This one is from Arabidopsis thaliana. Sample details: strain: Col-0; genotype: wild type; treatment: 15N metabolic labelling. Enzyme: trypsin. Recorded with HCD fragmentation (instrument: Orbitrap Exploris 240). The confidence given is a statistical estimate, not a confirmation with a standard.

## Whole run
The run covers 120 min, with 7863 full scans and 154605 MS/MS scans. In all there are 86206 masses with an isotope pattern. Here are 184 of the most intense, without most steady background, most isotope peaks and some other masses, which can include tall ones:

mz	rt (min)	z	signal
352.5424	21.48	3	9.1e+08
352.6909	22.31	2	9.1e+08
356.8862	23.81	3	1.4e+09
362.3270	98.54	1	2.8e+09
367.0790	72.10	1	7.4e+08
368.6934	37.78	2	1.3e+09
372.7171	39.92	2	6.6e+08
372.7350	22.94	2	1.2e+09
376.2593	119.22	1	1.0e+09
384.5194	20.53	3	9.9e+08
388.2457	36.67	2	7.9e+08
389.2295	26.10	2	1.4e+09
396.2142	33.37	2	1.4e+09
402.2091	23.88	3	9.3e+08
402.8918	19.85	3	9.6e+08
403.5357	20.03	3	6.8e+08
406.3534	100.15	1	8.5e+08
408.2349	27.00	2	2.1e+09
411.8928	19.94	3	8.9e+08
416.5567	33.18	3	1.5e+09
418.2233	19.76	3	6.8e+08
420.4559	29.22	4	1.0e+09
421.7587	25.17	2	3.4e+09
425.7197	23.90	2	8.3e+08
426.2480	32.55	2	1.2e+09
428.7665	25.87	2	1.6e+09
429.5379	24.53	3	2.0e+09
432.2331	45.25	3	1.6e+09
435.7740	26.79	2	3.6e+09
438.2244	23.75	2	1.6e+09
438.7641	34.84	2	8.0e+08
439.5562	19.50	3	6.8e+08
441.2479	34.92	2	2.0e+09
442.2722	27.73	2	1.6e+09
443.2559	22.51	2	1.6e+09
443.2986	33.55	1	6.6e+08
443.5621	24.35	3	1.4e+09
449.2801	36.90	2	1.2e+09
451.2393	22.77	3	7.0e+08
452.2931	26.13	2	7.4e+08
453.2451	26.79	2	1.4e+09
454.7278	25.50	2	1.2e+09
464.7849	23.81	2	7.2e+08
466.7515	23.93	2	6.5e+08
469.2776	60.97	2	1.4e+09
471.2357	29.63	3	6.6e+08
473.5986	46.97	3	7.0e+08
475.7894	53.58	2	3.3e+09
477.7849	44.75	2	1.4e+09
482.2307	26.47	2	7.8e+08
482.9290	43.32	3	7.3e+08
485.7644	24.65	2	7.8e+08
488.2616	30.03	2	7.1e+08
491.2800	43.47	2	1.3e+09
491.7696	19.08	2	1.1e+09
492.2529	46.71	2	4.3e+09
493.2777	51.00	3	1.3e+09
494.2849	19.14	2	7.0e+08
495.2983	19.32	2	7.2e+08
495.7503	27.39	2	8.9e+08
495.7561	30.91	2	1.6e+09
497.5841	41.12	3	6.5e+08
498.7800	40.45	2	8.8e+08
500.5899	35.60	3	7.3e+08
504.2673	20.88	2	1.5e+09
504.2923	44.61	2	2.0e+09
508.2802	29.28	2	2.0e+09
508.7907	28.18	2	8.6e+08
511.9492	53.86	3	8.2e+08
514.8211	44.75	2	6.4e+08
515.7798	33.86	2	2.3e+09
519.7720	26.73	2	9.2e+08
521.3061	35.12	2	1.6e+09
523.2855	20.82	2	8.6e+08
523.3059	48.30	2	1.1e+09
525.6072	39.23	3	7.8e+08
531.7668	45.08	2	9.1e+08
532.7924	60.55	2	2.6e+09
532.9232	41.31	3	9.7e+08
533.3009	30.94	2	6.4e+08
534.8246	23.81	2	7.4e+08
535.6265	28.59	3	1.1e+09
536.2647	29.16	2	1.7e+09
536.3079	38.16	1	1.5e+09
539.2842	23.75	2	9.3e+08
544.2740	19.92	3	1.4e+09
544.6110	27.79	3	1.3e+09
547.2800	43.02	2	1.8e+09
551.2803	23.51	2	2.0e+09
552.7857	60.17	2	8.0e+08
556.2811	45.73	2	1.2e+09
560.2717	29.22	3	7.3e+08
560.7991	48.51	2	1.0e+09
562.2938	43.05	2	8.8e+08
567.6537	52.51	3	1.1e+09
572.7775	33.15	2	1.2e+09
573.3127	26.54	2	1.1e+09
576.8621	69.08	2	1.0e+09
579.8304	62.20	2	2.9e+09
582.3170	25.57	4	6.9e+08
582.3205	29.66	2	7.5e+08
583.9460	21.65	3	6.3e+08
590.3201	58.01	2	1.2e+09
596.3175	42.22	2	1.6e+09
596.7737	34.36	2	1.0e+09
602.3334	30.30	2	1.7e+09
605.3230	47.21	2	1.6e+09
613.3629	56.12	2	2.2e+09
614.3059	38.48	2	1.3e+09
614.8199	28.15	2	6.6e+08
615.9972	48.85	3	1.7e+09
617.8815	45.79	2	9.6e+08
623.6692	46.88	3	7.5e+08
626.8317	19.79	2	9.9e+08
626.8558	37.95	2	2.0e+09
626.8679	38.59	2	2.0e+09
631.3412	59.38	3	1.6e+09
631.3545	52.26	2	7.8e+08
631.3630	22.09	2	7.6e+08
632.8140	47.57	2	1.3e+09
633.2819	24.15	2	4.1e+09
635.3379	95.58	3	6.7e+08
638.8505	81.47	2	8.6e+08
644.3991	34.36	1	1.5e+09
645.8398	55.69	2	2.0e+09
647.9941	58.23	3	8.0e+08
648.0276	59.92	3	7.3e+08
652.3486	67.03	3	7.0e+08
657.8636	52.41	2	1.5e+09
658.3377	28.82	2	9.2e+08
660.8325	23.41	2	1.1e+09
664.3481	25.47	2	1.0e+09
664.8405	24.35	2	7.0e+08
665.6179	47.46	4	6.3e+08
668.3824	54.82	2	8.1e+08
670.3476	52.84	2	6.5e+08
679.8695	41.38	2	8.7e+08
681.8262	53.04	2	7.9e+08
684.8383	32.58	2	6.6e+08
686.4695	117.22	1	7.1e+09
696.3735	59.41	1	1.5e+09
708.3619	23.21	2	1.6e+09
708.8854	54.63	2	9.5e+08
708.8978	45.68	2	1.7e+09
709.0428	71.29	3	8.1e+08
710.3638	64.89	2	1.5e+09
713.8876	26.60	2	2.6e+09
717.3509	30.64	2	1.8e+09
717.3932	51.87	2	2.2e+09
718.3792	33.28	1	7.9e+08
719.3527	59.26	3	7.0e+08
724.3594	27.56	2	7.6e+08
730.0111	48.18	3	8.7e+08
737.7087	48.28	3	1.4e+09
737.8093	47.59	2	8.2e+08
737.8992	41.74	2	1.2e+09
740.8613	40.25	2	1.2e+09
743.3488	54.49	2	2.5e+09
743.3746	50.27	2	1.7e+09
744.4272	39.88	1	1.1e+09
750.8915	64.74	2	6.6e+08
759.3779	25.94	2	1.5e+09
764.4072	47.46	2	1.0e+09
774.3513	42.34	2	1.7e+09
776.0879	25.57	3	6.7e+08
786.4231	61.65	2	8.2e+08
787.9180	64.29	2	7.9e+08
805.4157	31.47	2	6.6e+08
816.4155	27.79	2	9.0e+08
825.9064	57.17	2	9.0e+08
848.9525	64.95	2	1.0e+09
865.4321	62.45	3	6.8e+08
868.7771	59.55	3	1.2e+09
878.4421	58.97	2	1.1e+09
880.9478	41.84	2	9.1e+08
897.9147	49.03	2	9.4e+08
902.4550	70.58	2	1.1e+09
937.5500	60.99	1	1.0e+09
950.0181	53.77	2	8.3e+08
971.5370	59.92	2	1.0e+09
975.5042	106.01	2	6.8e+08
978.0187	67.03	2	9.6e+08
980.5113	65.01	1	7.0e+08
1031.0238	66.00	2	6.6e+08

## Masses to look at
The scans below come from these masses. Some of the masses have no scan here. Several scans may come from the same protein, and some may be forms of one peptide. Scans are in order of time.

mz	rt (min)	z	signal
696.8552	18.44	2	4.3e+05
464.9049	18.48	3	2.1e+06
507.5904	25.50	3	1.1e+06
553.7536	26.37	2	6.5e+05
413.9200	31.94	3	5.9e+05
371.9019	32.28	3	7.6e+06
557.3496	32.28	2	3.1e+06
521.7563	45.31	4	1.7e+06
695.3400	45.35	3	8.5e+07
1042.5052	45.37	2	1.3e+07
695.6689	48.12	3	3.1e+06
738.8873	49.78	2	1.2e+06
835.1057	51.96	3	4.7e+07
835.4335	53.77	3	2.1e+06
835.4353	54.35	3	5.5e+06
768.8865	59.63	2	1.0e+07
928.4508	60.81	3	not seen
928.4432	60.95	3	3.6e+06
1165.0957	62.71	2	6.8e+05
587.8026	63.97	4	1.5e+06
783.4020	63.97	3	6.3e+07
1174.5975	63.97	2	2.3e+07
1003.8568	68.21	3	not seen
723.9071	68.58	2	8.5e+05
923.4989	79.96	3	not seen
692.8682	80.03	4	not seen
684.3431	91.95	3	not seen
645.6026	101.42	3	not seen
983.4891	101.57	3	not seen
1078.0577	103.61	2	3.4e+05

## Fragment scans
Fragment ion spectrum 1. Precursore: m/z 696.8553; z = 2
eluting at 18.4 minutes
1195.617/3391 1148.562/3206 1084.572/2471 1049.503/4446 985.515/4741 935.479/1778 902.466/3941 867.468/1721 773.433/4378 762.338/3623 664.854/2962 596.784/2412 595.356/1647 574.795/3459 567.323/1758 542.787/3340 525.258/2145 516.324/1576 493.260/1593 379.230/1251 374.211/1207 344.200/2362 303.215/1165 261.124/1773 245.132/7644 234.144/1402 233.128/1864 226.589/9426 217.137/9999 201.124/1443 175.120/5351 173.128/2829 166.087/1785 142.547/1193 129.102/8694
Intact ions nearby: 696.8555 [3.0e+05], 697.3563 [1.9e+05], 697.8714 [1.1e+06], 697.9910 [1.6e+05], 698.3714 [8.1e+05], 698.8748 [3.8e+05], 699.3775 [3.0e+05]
Labelled peaks: 175.120 is y1, 217.137 is a2, 245.132 is b2, 303.215 is y2, 344.200 is b3, 493.260 is y8-CH4SO(2+), 516.324 is y4, 525.258 is y8(2+), 574.795 is y9(2+), 664.854 is precursor-CH4SO(2+), 773.433 is y6, 902.466 is y7, 985.515 is y8-CH4SO, 1049.503 is y8, 1084.572 is y9-CH4SO, 1148.562 is y9
Assignment: MLVM(+15.99)EQENVKR
Confidence: confident, 99%

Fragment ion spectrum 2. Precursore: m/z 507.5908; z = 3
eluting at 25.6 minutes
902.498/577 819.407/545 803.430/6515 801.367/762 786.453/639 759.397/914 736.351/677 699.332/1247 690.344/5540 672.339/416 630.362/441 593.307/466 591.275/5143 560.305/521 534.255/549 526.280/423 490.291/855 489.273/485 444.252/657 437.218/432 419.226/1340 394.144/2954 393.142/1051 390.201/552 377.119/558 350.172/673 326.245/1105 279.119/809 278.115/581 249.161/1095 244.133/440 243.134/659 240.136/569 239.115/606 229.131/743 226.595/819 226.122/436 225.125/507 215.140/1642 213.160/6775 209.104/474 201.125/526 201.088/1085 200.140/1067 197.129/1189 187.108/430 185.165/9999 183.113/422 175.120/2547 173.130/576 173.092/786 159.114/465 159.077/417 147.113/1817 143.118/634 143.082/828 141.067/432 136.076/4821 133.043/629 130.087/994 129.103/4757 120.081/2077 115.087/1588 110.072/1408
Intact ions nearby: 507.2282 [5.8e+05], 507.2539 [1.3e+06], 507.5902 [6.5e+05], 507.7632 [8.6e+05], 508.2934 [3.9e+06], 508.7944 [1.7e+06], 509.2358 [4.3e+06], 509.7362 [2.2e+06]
Labelled peaks: 115.087 is a2, 136.076 is immonium Y, 143.082 is b2, 175.120 is y1, 444.252 is y7(2+), 630.362 is y5, 759.397 is y6
Assignment: AAQEAYKELENVR
Confidence: fairly confident, 90%

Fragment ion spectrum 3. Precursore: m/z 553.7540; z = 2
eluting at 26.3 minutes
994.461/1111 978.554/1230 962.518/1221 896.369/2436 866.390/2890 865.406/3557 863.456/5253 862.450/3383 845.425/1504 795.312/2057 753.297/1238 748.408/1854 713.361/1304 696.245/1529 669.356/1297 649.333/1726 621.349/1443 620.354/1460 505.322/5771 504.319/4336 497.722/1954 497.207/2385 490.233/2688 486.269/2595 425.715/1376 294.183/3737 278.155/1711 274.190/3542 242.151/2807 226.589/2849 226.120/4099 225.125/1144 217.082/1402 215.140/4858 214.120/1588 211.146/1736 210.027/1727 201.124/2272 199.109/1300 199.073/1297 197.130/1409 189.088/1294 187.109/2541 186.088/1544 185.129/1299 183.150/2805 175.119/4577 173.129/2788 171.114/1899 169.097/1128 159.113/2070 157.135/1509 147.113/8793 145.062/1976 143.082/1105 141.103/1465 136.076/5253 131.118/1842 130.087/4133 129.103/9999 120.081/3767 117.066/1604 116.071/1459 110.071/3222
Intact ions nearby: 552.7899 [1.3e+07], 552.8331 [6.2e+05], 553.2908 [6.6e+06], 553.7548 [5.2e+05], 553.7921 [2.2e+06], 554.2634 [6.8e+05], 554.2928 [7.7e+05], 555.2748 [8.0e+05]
Labelled peaks: 175.119 is y1, 183.150 is a2, 211.146 is b2, 294.183 is b3-H2O, 497.207 is y8(2+), 696.245 is y5, 795.312 is y6, 896.369 is y7
Assignment: IPTVMDC(+57.02)DR
Confidence: fairly confident, 90%

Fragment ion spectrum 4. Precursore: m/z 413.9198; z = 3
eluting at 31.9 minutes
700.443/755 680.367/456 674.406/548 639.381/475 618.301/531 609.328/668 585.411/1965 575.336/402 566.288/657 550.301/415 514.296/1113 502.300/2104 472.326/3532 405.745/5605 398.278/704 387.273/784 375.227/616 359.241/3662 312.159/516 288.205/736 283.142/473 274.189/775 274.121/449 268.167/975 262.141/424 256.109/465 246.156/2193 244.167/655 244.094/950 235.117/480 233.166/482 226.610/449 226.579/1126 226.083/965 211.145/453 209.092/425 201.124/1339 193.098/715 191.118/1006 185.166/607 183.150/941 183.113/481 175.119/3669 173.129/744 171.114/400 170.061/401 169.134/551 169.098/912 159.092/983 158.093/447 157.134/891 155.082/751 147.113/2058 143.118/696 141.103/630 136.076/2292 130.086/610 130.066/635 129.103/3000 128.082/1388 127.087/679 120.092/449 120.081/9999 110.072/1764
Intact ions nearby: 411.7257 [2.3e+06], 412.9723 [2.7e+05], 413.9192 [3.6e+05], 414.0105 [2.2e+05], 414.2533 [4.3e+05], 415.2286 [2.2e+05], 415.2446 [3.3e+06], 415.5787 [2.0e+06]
Labelled peaks: 158.093 is y1-NH3, 175.119 is y1, 211.145 is b2-NH3, 268.167 is b3-NH3, 274.189 is y2, 387.273 is y3, 398.278 is b4, 502.300 is y4, 639.381 is b7
Assignment: KVGLPGSVDIVR
Confidence: fairly confident, 90%

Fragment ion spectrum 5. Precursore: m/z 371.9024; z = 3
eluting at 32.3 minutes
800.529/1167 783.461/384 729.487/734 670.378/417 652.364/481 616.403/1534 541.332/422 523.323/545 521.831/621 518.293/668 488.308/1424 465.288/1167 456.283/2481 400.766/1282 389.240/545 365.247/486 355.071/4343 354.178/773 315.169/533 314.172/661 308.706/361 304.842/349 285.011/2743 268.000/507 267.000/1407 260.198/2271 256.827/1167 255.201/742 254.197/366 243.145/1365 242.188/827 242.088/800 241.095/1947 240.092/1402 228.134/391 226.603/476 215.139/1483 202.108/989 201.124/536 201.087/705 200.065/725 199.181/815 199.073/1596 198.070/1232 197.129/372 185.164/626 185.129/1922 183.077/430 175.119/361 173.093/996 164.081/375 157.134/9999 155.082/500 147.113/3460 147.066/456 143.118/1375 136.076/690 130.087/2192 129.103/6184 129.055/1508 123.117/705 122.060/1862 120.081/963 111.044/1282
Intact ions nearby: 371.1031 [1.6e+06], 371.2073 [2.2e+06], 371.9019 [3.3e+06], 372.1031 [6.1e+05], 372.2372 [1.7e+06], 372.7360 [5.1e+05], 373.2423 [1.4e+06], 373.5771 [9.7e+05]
Labelled peaks: 129.103 is y1-H2O, 130.087 is y1-NH3, 147.113 is y1, 157.134 is a2, 185.129 is b2, 242.188 is y2-H2O, 260.198 is y2, 308.706 is y5(2+), 314.172 is b3, 365.247 is y6(2+), 389.240 is y3, 400.766 is y7(2+), 456.283 is y8-H2O(2+), 465.288 is y8(2+), 488.308 is y4, 521.831 is y9(2+), 616.403 is y5, 729.487 is y6, 800.529 is y7
Assignment: ALEALKVELK
Confidence: confident, 99%

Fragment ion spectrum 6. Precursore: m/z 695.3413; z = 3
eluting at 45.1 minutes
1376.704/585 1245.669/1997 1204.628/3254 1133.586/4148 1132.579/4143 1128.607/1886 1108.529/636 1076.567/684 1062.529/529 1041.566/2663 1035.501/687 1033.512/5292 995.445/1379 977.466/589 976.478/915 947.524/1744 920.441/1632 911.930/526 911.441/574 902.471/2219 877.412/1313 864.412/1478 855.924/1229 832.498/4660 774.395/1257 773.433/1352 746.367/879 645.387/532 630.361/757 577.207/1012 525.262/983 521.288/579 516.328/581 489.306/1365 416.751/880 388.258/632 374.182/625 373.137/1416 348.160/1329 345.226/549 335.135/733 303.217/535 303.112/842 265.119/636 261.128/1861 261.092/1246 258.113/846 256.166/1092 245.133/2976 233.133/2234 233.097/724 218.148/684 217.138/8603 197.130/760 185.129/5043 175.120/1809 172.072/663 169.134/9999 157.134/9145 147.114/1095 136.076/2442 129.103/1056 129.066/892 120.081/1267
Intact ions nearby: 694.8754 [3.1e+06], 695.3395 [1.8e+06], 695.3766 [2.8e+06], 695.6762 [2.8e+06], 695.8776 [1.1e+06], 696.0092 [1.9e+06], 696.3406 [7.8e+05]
Relative to scan 1, the neutral mass is about 691.31 Da heavier. Shared peaks include that scan's y1, y2, y4, y6 and y7. Moved by the same mass, divided by the ion's charge: scan 1's y9(2+) to 920.441 (y15(2+) here).
Labelled peaks: 136.076 is immonium Y, 175.120 is y1, 217.138 is a2, 245.133 is b2, 303.112 is GNM internal, 303.217 is y2, 335.135 is YGN internal, 516.328 is y4, 773.433 is y6, 774.395 is y13(2+), 855.924 is y14(2+), 902.471 is y7, 911.441 is y15-H2O(2+), 911.930 is y15-NH3(2+), 920.441 is y15(2+), 977.466 is y16-NH3(2+), 1033.512 is y8, 1132.579 is y9, 1133.586 is y9+i, 1245.669 is y10, 1376.704 is y11
Assignment: LMEYGNMLVMEQENVKR
Confidence: confident, 99%

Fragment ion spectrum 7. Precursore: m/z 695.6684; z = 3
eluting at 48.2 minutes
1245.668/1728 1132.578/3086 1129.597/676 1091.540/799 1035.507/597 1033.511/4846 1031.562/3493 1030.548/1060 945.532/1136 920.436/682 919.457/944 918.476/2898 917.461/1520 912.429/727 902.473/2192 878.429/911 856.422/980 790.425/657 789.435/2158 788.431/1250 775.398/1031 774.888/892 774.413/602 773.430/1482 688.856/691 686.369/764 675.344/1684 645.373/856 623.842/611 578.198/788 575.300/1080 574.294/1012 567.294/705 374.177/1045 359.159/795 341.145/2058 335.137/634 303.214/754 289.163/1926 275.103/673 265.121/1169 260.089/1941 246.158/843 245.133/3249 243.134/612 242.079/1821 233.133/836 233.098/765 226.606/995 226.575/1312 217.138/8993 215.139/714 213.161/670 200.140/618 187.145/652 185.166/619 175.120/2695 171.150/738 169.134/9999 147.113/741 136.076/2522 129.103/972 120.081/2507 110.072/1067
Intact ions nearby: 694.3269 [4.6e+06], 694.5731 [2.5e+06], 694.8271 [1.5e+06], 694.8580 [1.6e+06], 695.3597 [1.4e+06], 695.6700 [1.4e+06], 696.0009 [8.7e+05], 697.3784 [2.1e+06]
Relative to scan 6, the neutral mass is about 0.98 Da heavier. Recurring here: that scan's b2, y1, y2, y6, y7, y8, y9 and y10. Shifted by that mass, divided by the ion's charge: that scan's y13(2+) to 774.888, y14(2+) to 856.422.
Labelled peaks: 136.076 is immonium Y, 175.120 is y1, 217.138 is a2, 245.133 is b2, 303.214 is y2, 374.177 is b3, 645.373 is y5, 688.856 is y11(2+), 773.430 is y6, 774.888 is y13(2+), 856.422 is y14(2+), 902.473 is y7, 912.429 is y15-NH3(2+), 1033.511 is y8, 1132.578 is y9, 1245.668 is y10
Assignment: LMEYGN(+0.98)MLVMEQENVKR
Confidence: fairly confident, 95%

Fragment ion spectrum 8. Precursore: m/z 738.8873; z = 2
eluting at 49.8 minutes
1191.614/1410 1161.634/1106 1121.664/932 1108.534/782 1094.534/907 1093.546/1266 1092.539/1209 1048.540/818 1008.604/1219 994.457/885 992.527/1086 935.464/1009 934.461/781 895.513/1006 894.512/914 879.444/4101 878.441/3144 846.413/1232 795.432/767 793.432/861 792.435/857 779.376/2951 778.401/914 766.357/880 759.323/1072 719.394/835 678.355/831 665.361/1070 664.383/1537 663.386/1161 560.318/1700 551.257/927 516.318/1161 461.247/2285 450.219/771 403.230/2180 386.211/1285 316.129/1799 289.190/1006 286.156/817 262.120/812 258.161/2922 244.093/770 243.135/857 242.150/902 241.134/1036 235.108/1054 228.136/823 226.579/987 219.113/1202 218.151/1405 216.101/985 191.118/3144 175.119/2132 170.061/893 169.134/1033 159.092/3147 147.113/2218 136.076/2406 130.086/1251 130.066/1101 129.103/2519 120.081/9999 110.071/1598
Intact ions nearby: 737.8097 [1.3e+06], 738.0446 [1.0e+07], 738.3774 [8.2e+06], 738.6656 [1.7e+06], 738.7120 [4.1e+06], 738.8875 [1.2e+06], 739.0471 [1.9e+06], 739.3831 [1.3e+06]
Labelled peaks: 129.103 is y1-H2O, 130.086 is y1-NH3, 147.113 is y1, 159.092 is immonium W, 258.161 is a2, 286.156 is b2, 450.219 is y4, 719.394 is y7, 1191.614 is y11
Assignment: WVTEELAVVSESK
Confidence: fairly confident, 90%

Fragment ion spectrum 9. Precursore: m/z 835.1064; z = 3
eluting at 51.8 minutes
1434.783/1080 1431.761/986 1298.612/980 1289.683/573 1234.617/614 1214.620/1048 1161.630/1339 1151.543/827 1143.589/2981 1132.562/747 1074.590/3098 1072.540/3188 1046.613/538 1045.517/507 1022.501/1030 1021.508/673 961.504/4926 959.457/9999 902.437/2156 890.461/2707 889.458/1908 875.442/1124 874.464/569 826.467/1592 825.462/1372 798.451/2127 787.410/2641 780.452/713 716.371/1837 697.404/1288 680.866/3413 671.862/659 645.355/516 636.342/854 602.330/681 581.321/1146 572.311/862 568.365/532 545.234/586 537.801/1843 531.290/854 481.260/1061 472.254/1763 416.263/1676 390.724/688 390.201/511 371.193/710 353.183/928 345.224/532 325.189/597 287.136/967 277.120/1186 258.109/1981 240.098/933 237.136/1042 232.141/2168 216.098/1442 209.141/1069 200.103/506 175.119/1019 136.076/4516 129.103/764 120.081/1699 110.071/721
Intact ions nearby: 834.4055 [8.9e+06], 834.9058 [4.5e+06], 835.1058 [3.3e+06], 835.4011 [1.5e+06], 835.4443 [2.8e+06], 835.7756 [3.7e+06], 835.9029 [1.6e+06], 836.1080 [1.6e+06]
Labelled peaks: 120.081 is b2-NH3(2+), 136.076 is immonium Y, 175.119 is y1, 200.103 is QA internal, 216.098 is SQ internal, 232.141 is y2, 258.109 is ADA internal, 287.136 is SQA internal, 345.224 is y3, 371.193 is ADAI internal, 390.724 is b7-H2O(2+), 416.263 is y4, 472.254 is b8-H2O(2+), 481.260 is b8(2+), 531.290 is y5, 537.801 is b9(2+), 568.365 is b5, 572.311 is b10-H2O(2+), 581.321 is b10(2+), 602.330 is y6, 636.342 is b11-H2O(2+), 645.355 is b11(2+), 671.862 is b12-H2O(2+), 680.866 is b12(2+), 697.404 is b6, 716.371 is y7, 780.452 is b7-H2O, 787.410 is y8, 798.451 is b7, 902.437 is y9, 959.457 is y10, 961.504 is b8, 1072.540 is y11, 1074.590 is b9, 1143.589 is y12, 1161.630 is b10, 1214.620 is y13, 1289.683 is b11, 1431.761 is b13
Assignment: RVQLAETYLSQAALGDANADAIGR
Confidence: confident, 99%

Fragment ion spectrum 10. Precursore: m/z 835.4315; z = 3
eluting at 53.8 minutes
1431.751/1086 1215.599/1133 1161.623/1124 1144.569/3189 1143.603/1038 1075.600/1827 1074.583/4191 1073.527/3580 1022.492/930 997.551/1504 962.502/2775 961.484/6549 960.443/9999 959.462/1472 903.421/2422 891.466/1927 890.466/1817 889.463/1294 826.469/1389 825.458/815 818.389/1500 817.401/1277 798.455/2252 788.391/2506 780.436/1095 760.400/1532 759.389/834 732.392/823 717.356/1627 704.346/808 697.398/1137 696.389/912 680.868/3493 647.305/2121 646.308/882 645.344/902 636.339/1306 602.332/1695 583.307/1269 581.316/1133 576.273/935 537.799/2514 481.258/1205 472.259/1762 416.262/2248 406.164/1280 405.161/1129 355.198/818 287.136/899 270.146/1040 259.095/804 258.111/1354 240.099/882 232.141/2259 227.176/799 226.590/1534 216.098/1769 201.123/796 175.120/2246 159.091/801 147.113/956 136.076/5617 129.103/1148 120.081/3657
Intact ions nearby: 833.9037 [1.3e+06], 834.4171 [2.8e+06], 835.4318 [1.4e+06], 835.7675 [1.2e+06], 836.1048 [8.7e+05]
Against scan 9, the neutral mass is about 0.98 Da heavier. Recurring here: that scan's b10(2+), b11(2+), b12(2+), b13, y1, y2, y4 and y6. Shifted by that mass: scan 9's y7 to 717.356, y8 to 788.391, y9 to 903.421, y10 to 960.443, y11 to 1073.527.
Labelled peaks: 136.076 is immonium Y, 175.120 is y1, 201.123 is LS internal, 216.098 is SQ internal, 232.141 is y2, 258.111 is AN(+0.98)A internal, 287.136 is SQA internal, 416.262 is y4, 472.259 is b8-H2O(2+), 481.258 is b8(2+), 537.799 is b9(2+), 581.316 is b10(2+), 602.332 is y6, 636.339 is b11-H2O(2+), 645.344 is b11(2+), 680.868 is b12(2+), 697.398 is b6, 717.356 is y7, 780.436 is b7-H2O, 788.391 is y8, 798.455 is b7, 903.421 is y9, 960.443 is y10, 1073.527 is y11, 1074.583 is b9, 1143.603 is b10-H2O, 1144.569 is y12, 1161.623 is b10, 1215.599 is y13, 1431.751 is b13
Assignment: RVQLAETYLSQAALGDAN(+0.98)ADAIGR
Confidence: confident, 99%

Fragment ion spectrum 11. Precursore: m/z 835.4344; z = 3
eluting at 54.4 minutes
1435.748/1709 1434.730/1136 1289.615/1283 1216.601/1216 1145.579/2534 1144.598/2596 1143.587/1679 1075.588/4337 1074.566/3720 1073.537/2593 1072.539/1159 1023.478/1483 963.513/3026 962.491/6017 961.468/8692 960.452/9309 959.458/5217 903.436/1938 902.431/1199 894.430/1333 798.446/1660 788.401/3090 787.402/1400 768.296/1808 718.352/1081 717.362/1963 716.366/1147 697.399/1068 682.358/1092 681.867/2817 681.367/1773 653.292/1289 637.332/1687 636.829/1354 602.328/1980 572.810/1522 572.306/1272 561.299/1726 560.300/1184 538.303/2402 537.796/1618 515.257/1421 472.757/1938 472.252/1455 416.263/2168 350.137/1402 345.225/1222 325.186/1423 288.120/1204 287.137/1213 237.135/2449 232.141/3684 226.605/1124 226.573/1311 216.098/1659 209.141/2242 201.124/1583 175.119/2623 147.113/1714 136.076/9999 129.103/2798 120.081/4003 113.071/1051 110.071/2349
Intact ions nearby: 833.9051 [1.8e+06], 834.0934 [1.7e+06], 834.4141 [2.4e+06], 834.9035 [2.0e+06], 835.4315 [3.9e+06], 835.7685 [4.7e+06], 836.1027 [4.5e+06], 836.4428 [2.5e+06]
Labelled peaks: nothing assigned
Assignment: unidentified

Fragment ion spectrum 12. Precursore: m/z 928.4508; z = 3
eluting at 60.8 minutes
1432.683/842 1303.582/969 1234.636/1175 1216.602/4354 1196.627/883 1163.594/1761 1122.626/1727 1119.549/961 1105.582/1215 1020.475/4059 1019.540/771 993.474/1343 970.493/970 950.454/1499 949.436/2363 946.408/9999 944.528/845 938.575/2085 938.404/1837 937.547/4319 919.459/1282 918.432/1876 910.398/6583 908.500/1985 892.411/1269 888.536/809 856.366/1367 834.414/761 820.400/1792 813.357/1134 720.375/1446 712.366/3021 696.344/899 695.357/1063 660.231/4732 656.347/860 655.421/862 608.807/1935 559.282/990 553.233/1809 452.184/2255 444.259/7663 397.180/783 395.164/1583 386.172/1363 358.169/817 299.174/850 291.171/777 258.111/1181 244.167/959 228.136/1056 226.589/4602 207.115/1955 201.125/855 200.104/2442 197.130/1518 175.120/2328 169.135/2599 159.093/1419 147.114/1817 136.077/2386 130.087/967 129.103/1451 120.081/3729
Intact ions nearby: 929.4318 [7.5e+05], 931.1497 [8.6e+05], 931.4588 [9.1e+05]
Labelled peaks: 120.081 is immonium F, 175.120 is y1, 258.111 is b3, 386.172 is b4, 444.259 is y4, 559.282 is y5, 608.807 is y11(2+), 660.231 is PEGC(+57.02)TD internal, 712.366 is b7, 820.400 is y7, 908.500 is b9, 938.404 is y17(2+), 949.436 is y8, 1020.475 is y9, 1119.549 is y10, 1216.602 is y11, 1432.683 is y13
Assignment: GAQ(+0.98)QVNLPVPEGC(+57.02)TDPVAENFDPTAR
Confidence: leaning, 80%

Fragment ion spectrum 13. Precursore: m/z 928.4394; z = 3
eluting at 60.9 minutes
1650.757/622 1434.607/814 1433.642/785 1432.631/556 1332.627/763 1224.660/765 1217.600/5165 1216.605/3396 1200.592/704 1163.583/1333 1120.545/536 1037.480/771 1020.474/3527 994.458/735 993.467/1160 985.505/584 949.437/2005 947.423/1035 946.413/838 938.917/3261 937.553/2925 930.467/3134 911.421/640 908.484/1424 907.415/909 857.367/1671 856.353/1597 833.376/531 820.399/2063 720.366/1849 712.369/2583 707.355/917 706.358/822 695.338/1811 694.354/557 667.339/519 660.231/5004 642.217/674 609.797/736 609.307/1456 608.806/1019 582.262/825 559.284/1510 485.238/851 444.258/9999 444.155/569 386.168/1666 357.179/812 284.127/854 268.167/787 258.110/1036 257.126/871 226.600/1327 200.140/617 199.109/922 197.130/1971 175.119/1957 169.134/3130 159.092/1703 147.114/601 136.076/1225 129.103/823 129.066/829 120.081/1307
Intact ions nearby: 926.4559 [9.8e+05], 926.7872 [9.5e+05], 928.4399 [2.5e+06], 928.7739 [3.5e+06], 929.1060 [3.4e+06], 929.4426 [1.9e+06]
Labelled peaks: 120.081 is immonium F, 129.066 is b2, 175.119 is y1, 258.110 is b3, 268.167 is PVA internal, 284.127 is PEG internal, 357.179 is Q(+0.98)QV internal, 386.168 is b4, 444.155 is PEGC(+57.02) internal, 444.258 is y4, 485.238 is b5, 559.284 is y5, 582.262 is b6-NH3, 608.806 is y11(2+), 609.307 is y11(2+)+i, 660.231 is PEGC(+57.02)TD internal, 694.354 is b7-H2O, 695.338 is b7-NH3, 706.358 is y6, 712.369 is b7, 820.399 is y7, 908.484 is b9, 949.437 is y8, 1020.474 is y9, 1216.605 is y11
Assignment: GAQ(+0.98)QVNLPVPEGC(+57.02)TDPVAENFDPTAR
Confidence: tentative, 50%
Other contenders: GAQQ(+0.98)VNLPVPEGC(+57.02)TDPVAENFDPTAR (tentative, 50%)
The site of the modification is ambiguous.

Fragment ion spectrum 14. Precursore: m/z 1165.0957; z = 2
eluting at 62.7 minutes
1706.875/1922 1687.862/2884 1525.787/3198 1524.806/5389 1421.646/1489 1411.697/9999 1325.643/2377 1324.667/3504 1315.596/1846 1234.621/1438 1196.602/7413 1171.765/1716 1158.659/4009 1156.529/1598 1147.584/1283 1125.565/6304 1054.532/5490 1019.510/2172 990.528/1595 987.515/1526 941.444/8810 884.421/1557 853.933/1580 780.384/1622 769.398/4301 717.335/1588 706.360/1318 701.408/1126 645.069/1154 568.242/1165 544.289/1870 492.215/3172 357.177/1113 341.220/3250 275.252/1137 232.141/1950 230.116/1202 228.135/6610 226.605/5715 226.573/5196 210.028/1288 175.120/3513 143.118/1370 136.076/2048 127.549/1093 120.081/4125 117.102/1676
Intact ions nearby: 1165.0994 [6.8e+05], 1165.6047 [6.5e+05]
Labelled peaks: 136.076 is immonium Y, 175.120 is y1, 228.135 is b2, 232.141 is y2, 341.220 is b3, 357.177 is ALGD internal, 706.360 is y15(2+), 769.398 is y8, 884.421 is y9, 941.444 is y10, 987.515 is b9-H2O, 1054.532 is y11, 1125.565 is y12, 1196.602 is y13, 1324.667 is y14, 1411.697 is y15, 1524.806 is y16, 1687.862 is y17
Assignment: VQLAETYLSQAALGDANAD(-18.01)AIGR
Confidence: leaning, 80%

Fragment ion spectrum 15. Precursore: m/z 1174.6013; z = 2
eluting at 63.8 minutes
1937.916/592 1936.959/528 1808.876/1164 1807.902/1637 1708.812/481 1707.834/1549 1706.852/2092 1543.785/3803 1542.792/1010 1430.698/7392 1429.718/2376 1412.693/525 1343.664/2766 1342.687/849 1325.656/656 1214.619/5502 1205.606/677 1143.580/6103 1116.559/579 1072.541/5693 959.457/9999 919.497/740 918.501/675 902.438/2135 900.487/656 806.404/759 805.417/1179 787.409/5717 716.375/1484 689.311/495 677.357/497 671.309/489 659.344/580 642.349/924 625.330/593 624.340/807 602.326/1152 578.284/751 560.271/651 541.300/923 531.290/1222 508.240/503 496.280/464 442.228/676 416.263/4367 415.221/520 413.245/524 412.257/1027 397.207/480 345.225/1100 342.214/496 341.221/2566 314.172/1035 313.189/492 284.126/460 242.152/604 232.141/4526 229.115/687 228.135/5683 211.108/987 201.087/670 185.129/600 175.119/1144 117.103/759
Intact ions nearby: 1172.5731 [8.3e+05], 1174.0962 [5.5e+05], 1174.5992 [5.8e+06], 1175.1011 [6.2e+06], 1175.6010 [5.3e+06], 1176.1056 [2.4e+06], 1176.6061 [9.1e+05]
Compared with scan 10, the neutral mass is about 156.08 Da lighter. The peaks in common include scan 10's y1, y2, y4 and y6. Moved by the same mass: scan 10's b9 to 918.501 (b8 here).
Labelled peaks: 175.119 is y1, 185.129 is LA internal, 201.087 is AE internal, 211.108 is b2-NH3, 228.135 is b2, 232.141 is y2, 242.152 is QL internal, 313.189 is QLA internal, 314.172 is LAE internal, 341.221 is b3, 345.225 is y3, 412.257 is b4, 415.221 is LAET internal, 416.263 is y4, 442.228 is QLAE internal, 531.290 is y5, 541.300 is b5, 602.326 is y6, 624.340 is b6-H2O, 625.330 is b6-NH3, 642.349 is b6, 716.375 is y7, 787.409 is y8, 805.417 is b7, 900.487 is b8-H2O, 902.438 is y9, 918.501 is b8, 919.497 is b8+i, 959.457 is y10, 1072.541 is y11, 1116.559 is b10-H2O, 1143.580 is y12, 1205.606 is b11, 1214.619 is y13, 1325.656 is y14-H2O, 1343.664 is y14, 1412.693 is y15-H2O, 1429.718 is b14-NH3, 1430.698 is y15, 1543.785 is y16, 1706.852 is y17, 1807.902 is y18
Assignment: VQLAETYLSQ(+0.98)AALGDANADAIGR
Confidence: confident, 99%

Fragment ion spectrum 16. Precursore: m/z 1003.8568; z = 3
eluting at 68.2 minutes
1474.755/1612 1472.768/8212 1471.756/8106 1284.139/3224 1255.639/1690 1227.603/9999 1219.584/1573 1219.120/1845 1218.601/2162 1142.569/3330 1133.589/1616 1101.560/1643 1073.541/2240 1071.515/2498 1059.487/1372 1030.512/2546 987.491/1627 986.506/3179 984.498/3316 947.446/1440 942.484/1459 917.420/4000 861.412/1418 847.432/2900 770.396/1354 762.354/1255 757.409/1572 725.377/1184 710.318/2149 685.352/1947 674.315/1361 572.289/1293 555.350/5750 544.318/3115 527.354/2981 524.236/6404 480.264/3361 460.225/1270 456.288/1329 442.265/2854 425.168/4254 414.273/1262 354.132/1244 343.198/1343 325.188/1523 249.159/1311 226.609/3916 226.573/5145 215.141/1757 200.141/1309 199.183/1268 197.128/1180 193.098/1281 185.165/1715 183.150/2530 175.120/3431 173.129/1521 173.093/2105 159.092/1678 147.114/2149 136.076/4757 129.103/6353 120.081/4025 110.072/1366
Labelled peaks: 110.072 is immonium H, 175.120 is y1, 325.188 is b3-H2O, 343.198 is b3, 414.273 is a4, 442.265 is b4, 527.354 is a5, 544.318 is y4, 555.350 is b5, 847.432 is y7, 984.498 is y8, 1071.515 is y9, 1142.569 is y10, 1218.601 is y21-H2O(2+), 1227.603 is y21(2+), 1255.639 is y11, 1284.139 is y22(2+)
Assignment: KVDVLPEC(+57.02)QSLIEELLASHSTDLQQR picked at isotope +1
Confidence: fairly confident, 90%

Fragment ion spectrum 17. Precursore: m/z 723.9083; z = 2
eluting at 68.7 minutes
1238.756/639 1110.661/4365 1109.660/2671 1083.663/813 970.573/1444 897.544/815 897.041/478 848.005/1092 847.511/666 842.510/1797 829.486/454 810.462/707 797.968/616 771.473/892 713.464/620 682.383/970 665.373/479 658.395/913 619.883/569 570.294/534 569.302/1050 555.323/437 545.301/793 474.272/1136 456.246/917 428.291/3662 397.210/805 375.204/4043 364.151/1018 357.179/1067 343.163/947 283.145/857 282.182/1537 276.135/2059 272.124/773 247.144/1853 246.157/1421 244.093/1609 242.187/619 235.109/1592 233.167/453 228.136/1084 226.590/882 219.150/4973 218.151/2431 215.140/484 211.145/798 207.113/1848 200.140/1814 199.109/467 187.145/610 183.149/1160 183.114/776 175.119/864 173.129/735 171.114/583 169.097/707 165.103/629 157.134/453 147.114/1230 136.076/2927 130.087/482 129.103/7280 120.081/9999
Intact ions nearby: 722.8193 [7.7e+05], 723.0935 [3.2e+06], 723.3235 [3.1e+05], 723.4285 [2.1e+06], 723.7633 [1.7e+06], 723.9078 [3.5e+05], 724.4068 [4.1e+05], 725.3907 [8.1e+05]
Labelled peaks: 136.076 is immonium Y, 175.119 is y1, 207.113 is a2, 235.109 is b2, 246.157 is y2, 364.151 is b3, 474.272 is y4, 545.301 is y5, 658.395 is y6, 771.473 is y7, 842.510 is y8, 970.573 is y9, 1083.663 is y10
Assignment: AYELQALLALDAR
Confidence: confident, 99%

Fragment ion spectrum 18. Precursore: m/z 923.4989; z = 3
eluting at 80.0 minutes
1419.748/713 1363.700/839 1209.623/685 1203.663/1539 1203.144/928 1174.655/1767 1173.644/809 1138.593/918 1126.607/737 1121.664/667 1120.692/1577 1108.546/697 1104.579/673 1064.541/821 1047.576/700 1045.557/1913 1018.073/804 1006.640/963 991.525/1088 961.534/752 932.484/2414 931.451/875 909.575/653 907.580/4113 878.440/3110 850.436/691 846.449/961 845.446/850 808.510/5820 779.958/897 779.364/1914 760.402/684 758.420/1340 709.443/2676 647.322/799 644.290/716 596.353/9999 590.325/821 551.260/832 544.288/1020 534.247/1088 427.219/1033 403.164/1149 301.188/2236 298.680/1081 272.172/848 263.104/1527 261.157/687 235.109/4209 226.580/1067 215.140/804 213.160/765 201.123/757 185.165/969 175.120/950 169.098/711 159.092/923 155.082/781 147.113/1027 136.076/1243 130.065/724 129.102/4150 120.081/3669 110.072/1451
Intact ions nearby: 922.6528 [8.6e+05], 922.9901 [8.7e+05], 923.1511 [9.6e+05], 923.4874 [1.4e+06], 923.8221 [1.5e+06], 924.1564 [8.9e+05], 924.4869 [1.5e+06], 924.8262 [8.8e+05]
Labelled peaks: 120.081 is immonium F, 155.082 is GP internal, 169.098 is PA internal, 175.120 is y1, 185.165 is VI-CO internal, 213.160 is VI internal, 235.109 is a2, 263.104 is b2, 272.172 is y2, 298.680 is y6(2+), 403.164 is b4-H2O, 427.219 is PSEL internal, 596.353 is y6, 709.443 is y7, 779.958 is y15-NH3(2+), 808.510 is y8, 907.580 is y9, 931.451 is b17(2+), 961.534 is y18(2+), 1006.640 is y10, 1018.073 is y19(2+), 1120.692 is y11, 1174.655 is y22(2+), 1203.144 is y23(2+)
Assignment: DFTGPSELADC(+57.02)LKDVNVVVIPAGVPR
Confidence: fairly confident, 90%

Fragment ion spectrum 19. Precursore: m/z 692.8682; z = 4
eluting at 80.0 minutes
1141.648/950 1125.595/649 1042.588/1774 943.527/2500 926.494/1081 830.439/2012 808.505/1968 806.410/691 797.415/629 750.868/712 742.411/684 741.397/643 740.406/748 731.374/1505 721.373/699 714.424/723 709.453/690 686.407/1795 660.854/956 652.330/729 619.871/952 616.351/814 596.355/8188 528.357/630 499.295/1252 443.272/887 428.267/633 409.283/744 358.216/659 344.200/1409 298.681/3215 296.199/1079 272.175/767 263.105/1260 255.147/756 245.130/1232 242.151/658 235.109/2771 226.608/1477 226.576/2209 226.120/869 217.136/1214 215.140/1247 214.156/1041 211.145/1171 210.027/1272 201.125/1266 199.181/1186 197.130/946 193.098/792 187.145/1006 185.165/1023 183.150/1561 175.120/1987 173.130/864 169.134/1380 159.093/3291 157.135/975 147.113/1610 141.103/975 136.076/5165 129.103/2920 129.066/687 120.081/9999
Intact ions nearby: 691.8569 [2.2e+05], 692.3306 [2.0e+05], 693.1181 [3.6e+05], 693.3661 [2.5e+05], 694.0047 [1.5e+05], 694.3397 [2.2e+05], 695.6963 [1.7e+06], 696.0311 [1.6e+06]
The same neutral mass as scan 18, at another charge and at about the same time. The peaks in common include scan 18's b2, y1, y2, y6, y6(2+), y7 and y8.
Labelled peaks: 120.081 is immonium F, 175.120 is y1, 226.120 is PAG internal, 235.109 is a2, 255.147 is y2-NH3, 263.105 is b2, 272.175 is y2, 298.681 is y6(2+), 409.283 is VVIP internal, 428.267 is y4, 499.295 is y5, 596.355 is y6, 709.453 is y7, 808.505 is y8
Assignment: DFTGPSELADC(+57.02)LKDVNVVVIPAGVPR
Confidence: fairly confident, 90%

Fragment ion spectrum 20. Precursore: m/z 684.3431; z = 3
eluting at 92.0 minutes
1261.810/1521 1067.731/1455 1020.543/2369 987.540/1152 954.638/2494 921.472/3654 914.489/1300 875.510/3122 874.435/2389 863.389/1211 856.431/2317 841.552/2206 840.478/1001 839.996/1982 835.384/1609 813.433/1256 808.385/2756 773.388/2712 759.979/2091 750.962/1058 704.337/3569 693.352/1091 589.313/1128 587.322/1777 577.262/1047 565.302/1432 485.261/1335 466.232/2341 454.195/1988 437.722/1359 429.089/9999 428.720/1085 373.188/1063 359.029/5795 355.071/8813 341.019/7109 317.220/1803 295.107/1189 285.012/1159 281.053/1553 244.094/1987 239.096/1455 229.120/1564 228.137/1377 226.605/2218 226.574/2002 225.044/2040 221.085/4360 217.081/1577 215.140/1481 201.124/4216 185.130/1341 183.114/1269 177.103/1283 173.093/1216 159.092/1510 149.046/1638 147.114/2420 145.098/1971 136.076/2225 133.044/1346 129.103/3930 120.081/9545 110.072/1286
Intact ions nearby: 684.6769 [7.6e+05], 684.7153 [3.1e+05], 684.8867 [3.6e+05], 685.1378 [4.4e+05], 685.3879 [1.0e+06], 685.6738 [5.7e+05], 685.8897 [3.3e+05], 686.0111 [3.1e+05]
Labelled peaks: 120.081 is immonium F, 129.103 is y1-H2O, 147.114 is y1, 201.124 is a2, 228.137 is VAG internal, 229.120 is b2, 244.094 is AGD internal, 454.195 is b5-H2O, 466.232 is y4, 565.302 is y5, 808.385 is y7, 921.472 is y8, 1020.543 is y9
Assignment: EVAGDMITDVVLDQVFGDK
Confidence: fairly confident, 90%

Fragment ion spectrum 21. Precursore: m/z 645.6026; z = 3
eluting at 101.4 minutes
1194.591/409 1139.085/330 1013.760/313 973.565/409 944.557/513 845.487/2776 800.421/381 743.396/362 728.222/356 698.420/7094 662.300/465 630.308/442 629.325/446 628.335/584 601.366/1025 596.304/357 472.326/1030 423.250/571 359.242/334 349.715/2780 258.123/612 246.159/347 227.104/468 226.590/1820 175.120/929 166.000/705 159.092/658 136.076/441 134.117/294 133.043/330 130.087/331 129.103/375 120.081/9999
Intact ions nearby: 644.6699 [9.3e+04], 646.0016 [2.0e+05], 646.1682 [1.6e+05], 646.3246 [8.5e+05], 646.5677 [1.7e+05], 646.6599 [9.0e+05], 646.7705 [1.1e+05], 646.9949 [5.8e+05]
Labelled peaks: nothing assigned
Assignment: not identified

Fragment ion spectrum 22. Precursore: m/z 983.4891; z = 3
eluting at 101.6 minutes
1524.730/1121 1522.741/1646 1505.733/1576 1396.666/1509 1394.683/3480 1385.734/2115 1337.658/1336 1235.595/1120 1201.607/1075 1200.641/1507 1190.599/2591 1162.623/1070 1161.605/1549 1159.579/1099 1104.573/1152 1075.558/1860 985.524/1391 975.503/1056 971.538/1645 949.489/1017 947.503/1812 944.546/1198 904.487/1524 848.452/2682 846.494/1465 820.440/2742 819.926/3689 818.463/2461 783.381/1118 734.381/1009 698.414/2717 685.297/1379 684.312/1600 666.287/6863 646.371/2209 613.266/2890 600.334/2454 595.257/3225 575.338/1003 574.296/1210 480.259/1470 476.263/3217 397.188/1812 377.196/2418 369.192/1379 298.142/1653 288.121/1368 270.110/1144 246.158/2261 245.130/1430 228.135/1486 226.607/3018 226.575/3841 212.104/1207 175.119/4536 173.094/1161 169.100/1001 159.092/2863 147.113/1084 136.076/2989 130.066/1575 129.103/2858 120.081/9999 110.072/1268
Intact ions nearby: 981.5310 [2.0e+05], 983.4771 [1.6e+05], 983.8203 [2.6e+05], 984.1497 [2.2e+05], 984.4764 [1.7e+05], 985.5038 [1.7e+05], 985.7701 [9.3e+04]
Labelled peaks: 120.081 is immonium F, 159.092 is immonium W, 173.094 is TA internal, 175.119 is y1, 228.135 is NL internal, 246.158 is y2, 270.110 is DTA-H2O internal, 288.121 is DTA internal, 369.192 is a3, 377.196 is y3, 397.188 is b3, 476.263 is y4, 575.338 is y5, 595.257 is b5-H2O, 613.266 is b5, 646.371 is y6, 666.287 is b6-H2O, 684.312 is b6, 783.381 is b7, 818.463 is y8, 947.503 is y9, 1075.558 is y10, 1159.579 is y22-H2O(2+), 1190.599 is y11, 1337.658 is y12, 1394.683 is y13, 1505.733 is y14-NH3, 1522.741 is y14
Assignment: (-17.03)-QWVDTAVSTENLVQGFDQETAAVVMAR
Confidence: fairly confident, 90%

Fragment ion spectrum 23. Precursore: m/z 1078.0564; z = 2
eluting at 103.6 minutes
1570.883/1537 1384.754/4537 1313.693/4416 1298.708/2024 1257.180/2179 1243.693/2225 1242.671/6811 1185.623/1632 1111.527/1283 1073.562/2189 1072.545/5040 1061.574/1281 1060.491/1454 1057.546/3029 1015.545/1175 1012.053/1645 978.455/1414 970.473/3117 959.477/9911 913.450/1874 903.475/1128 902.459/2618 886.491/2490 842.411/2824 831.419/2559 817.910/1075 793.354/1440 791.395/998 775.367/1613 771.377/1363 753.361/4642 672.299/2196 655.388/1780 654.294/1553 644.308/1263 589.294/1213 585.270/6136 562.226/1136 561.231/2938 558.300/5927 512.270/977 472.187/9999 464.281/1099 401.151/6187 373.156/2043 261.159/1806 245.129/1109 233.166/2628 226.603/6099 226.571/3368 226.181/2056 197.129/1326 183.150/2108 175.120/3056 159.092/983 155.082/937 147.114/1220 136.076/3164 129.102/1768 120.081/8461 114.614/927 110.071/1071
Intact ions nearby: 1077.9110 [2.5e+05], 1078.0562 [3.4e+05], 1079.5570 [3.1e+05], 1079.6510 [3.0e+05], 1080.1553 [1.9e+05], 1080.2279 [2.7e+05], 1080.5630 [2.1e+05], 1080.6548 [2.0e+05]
Labelled peaks: 155.082 is PG internal, 175.120 is y1, 373.156 is a4, 401.151 is b4, 472.187 is b5, 558.300 is y6, 585.270 is b6, 644.308 is a7, 654.294 is b7-H2O, 672.299 is b7, 753.361 is b8-H2O, 771.377 is b8, 831.419 is y8, 842.411 is b9, 902.459 is y9, 913.450 is b10, 959.477 is y10, 970.473 is b11, 1072.545 is y11, 1185.623 is y12, 1242.671 is y13, 1313.693 is y14, 1384.754 is y15
Assignment: C(+39.99)TGVALSVAAGLLGAC(+57.02)LPGTGAR
Confidence: leaning, 70%

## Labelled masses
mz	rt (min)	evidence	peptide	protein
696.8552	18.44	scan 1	MLVM(+15.99)EQENVKR	RCA
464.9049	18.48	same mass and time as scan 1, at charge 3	MLVM(+15.99)EQENVKR	RCA
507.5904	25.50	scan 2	AAQEAYKELENVR	hypothetical protein (A0A7G2F559)
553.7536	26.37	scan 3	IPTVMDC(+57.02)DR	ABCC14
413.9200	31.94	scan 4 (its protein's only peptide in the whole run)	KVGLPGSVDIVR	FATB (rests on one peptide)
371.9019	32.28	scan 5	ALEALKVELK	At3g47520
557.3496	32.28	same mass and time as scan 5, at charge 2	ALEALKVELK	At3g47520
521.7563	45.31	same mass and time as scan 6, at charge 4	LMEYGNMLVMEQENVKR	RCA
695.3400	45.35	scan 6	LMEYGNMLVMEQENVKR	RCA
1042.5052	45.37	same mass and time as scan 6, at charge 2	LMEYGNMLVMEQENVKR	RCA
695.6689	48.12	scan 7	LMEYGN(+0.98)MLVMEQENVKR	RCA
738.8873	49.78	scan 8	WVTEELAVVSESK	hypothetical protein (A0A7G2F559)
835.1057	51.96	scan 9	RVQLAETYLSQAALGDANADAIGR	RCA
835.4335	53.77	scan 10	RVQLAETYLSQAALGDAN(+0.98)ADAIGR	RCA
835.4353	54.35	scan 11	no label	-
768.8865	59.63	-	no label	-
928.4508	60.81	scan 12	GAQ(+0.98)QVNLPVPEGC(+57.02)TDPVAENFDPTAR (uncertain)	RCA, if the peptide is right
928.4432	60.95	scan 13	GAQ(+0.98)QVNLPVPEGC(+57.02)TDPVAENFDPTAR (site uncertain)	RCA
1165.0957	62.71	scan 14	VQLAETYLSQAALGDANAD(-18.01)AIGR (uncertain)	RCA, if the peptide is right
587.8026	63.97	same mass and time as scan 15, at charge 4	VQLAETYLSQ(+0.98)AALGDANADAIGR	RCA
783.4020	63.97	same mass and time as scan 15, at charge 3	VQLAETYLSQ(+0.98)AALGDANADAIGR	RCA
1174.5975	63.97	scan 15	VQLAETYLSQ(+0.98)AALGDANADAIGR	RCA
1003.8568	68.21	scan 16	KVDVLPEC(+57.02)QSLIEELLASHSTDLQQR picked at isotope +1	At1g31730
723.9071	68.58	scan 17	AYELQALLALDAR	At1g31730
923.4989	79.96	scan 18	DFTGPSELADC(+57.02)LKDVNVVVIPAGVPR	At3g47520
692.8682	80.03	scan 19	DFTGPSELADC(+57.02)LKDVNVVVIPAGVPR	At3g47520
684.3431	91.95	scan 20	EVAGDMITDVVLDQVFGDK	hypothetical protein (A0A7G2F559)
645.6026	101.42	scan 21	no label	-
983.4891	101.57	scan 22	(-17.03)-QWVDTAVSTENLVQGFDQETAAVVMAR	SEC23F
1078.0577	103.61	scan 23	C(+39.99)TGVALSVAAGLLGAC(+57.02)LPGTGAR (uncertain)	SEC23F (or a close relative), if the peptide is right

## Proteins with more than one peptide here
- Scans 1, 6, 7, 9, 10, 13 and 15: 5 peptides of Ribulose bisphosphate carboxylase/oxygenase activase, chloroplastic (RCA, P10896). These scans cover residues 393-432 and 439-464 of its 474 residues. Scans 12 and 14 may belong here too.
- Scans 2, 8 and 20: 3 peptides of hypothetical protein (AT9943_LOCUS16536, A0A7G2F559). These scans cover residues 308-339 and 414-426 of its 869 residues.
- Scans 5, 18 and 19: 2 peptides of Malate dehydrogenase, chloroplastic (At3g47520, Q9SN86). These scans cover residues 137-162 and 375-384 of its 403 residues.
- Scans 16 and 17: 2 peptides of AP-4 complex subunit epsilon (At1g31730, Q8L7A9). These scans cover residues 560-598 of its 938 residues.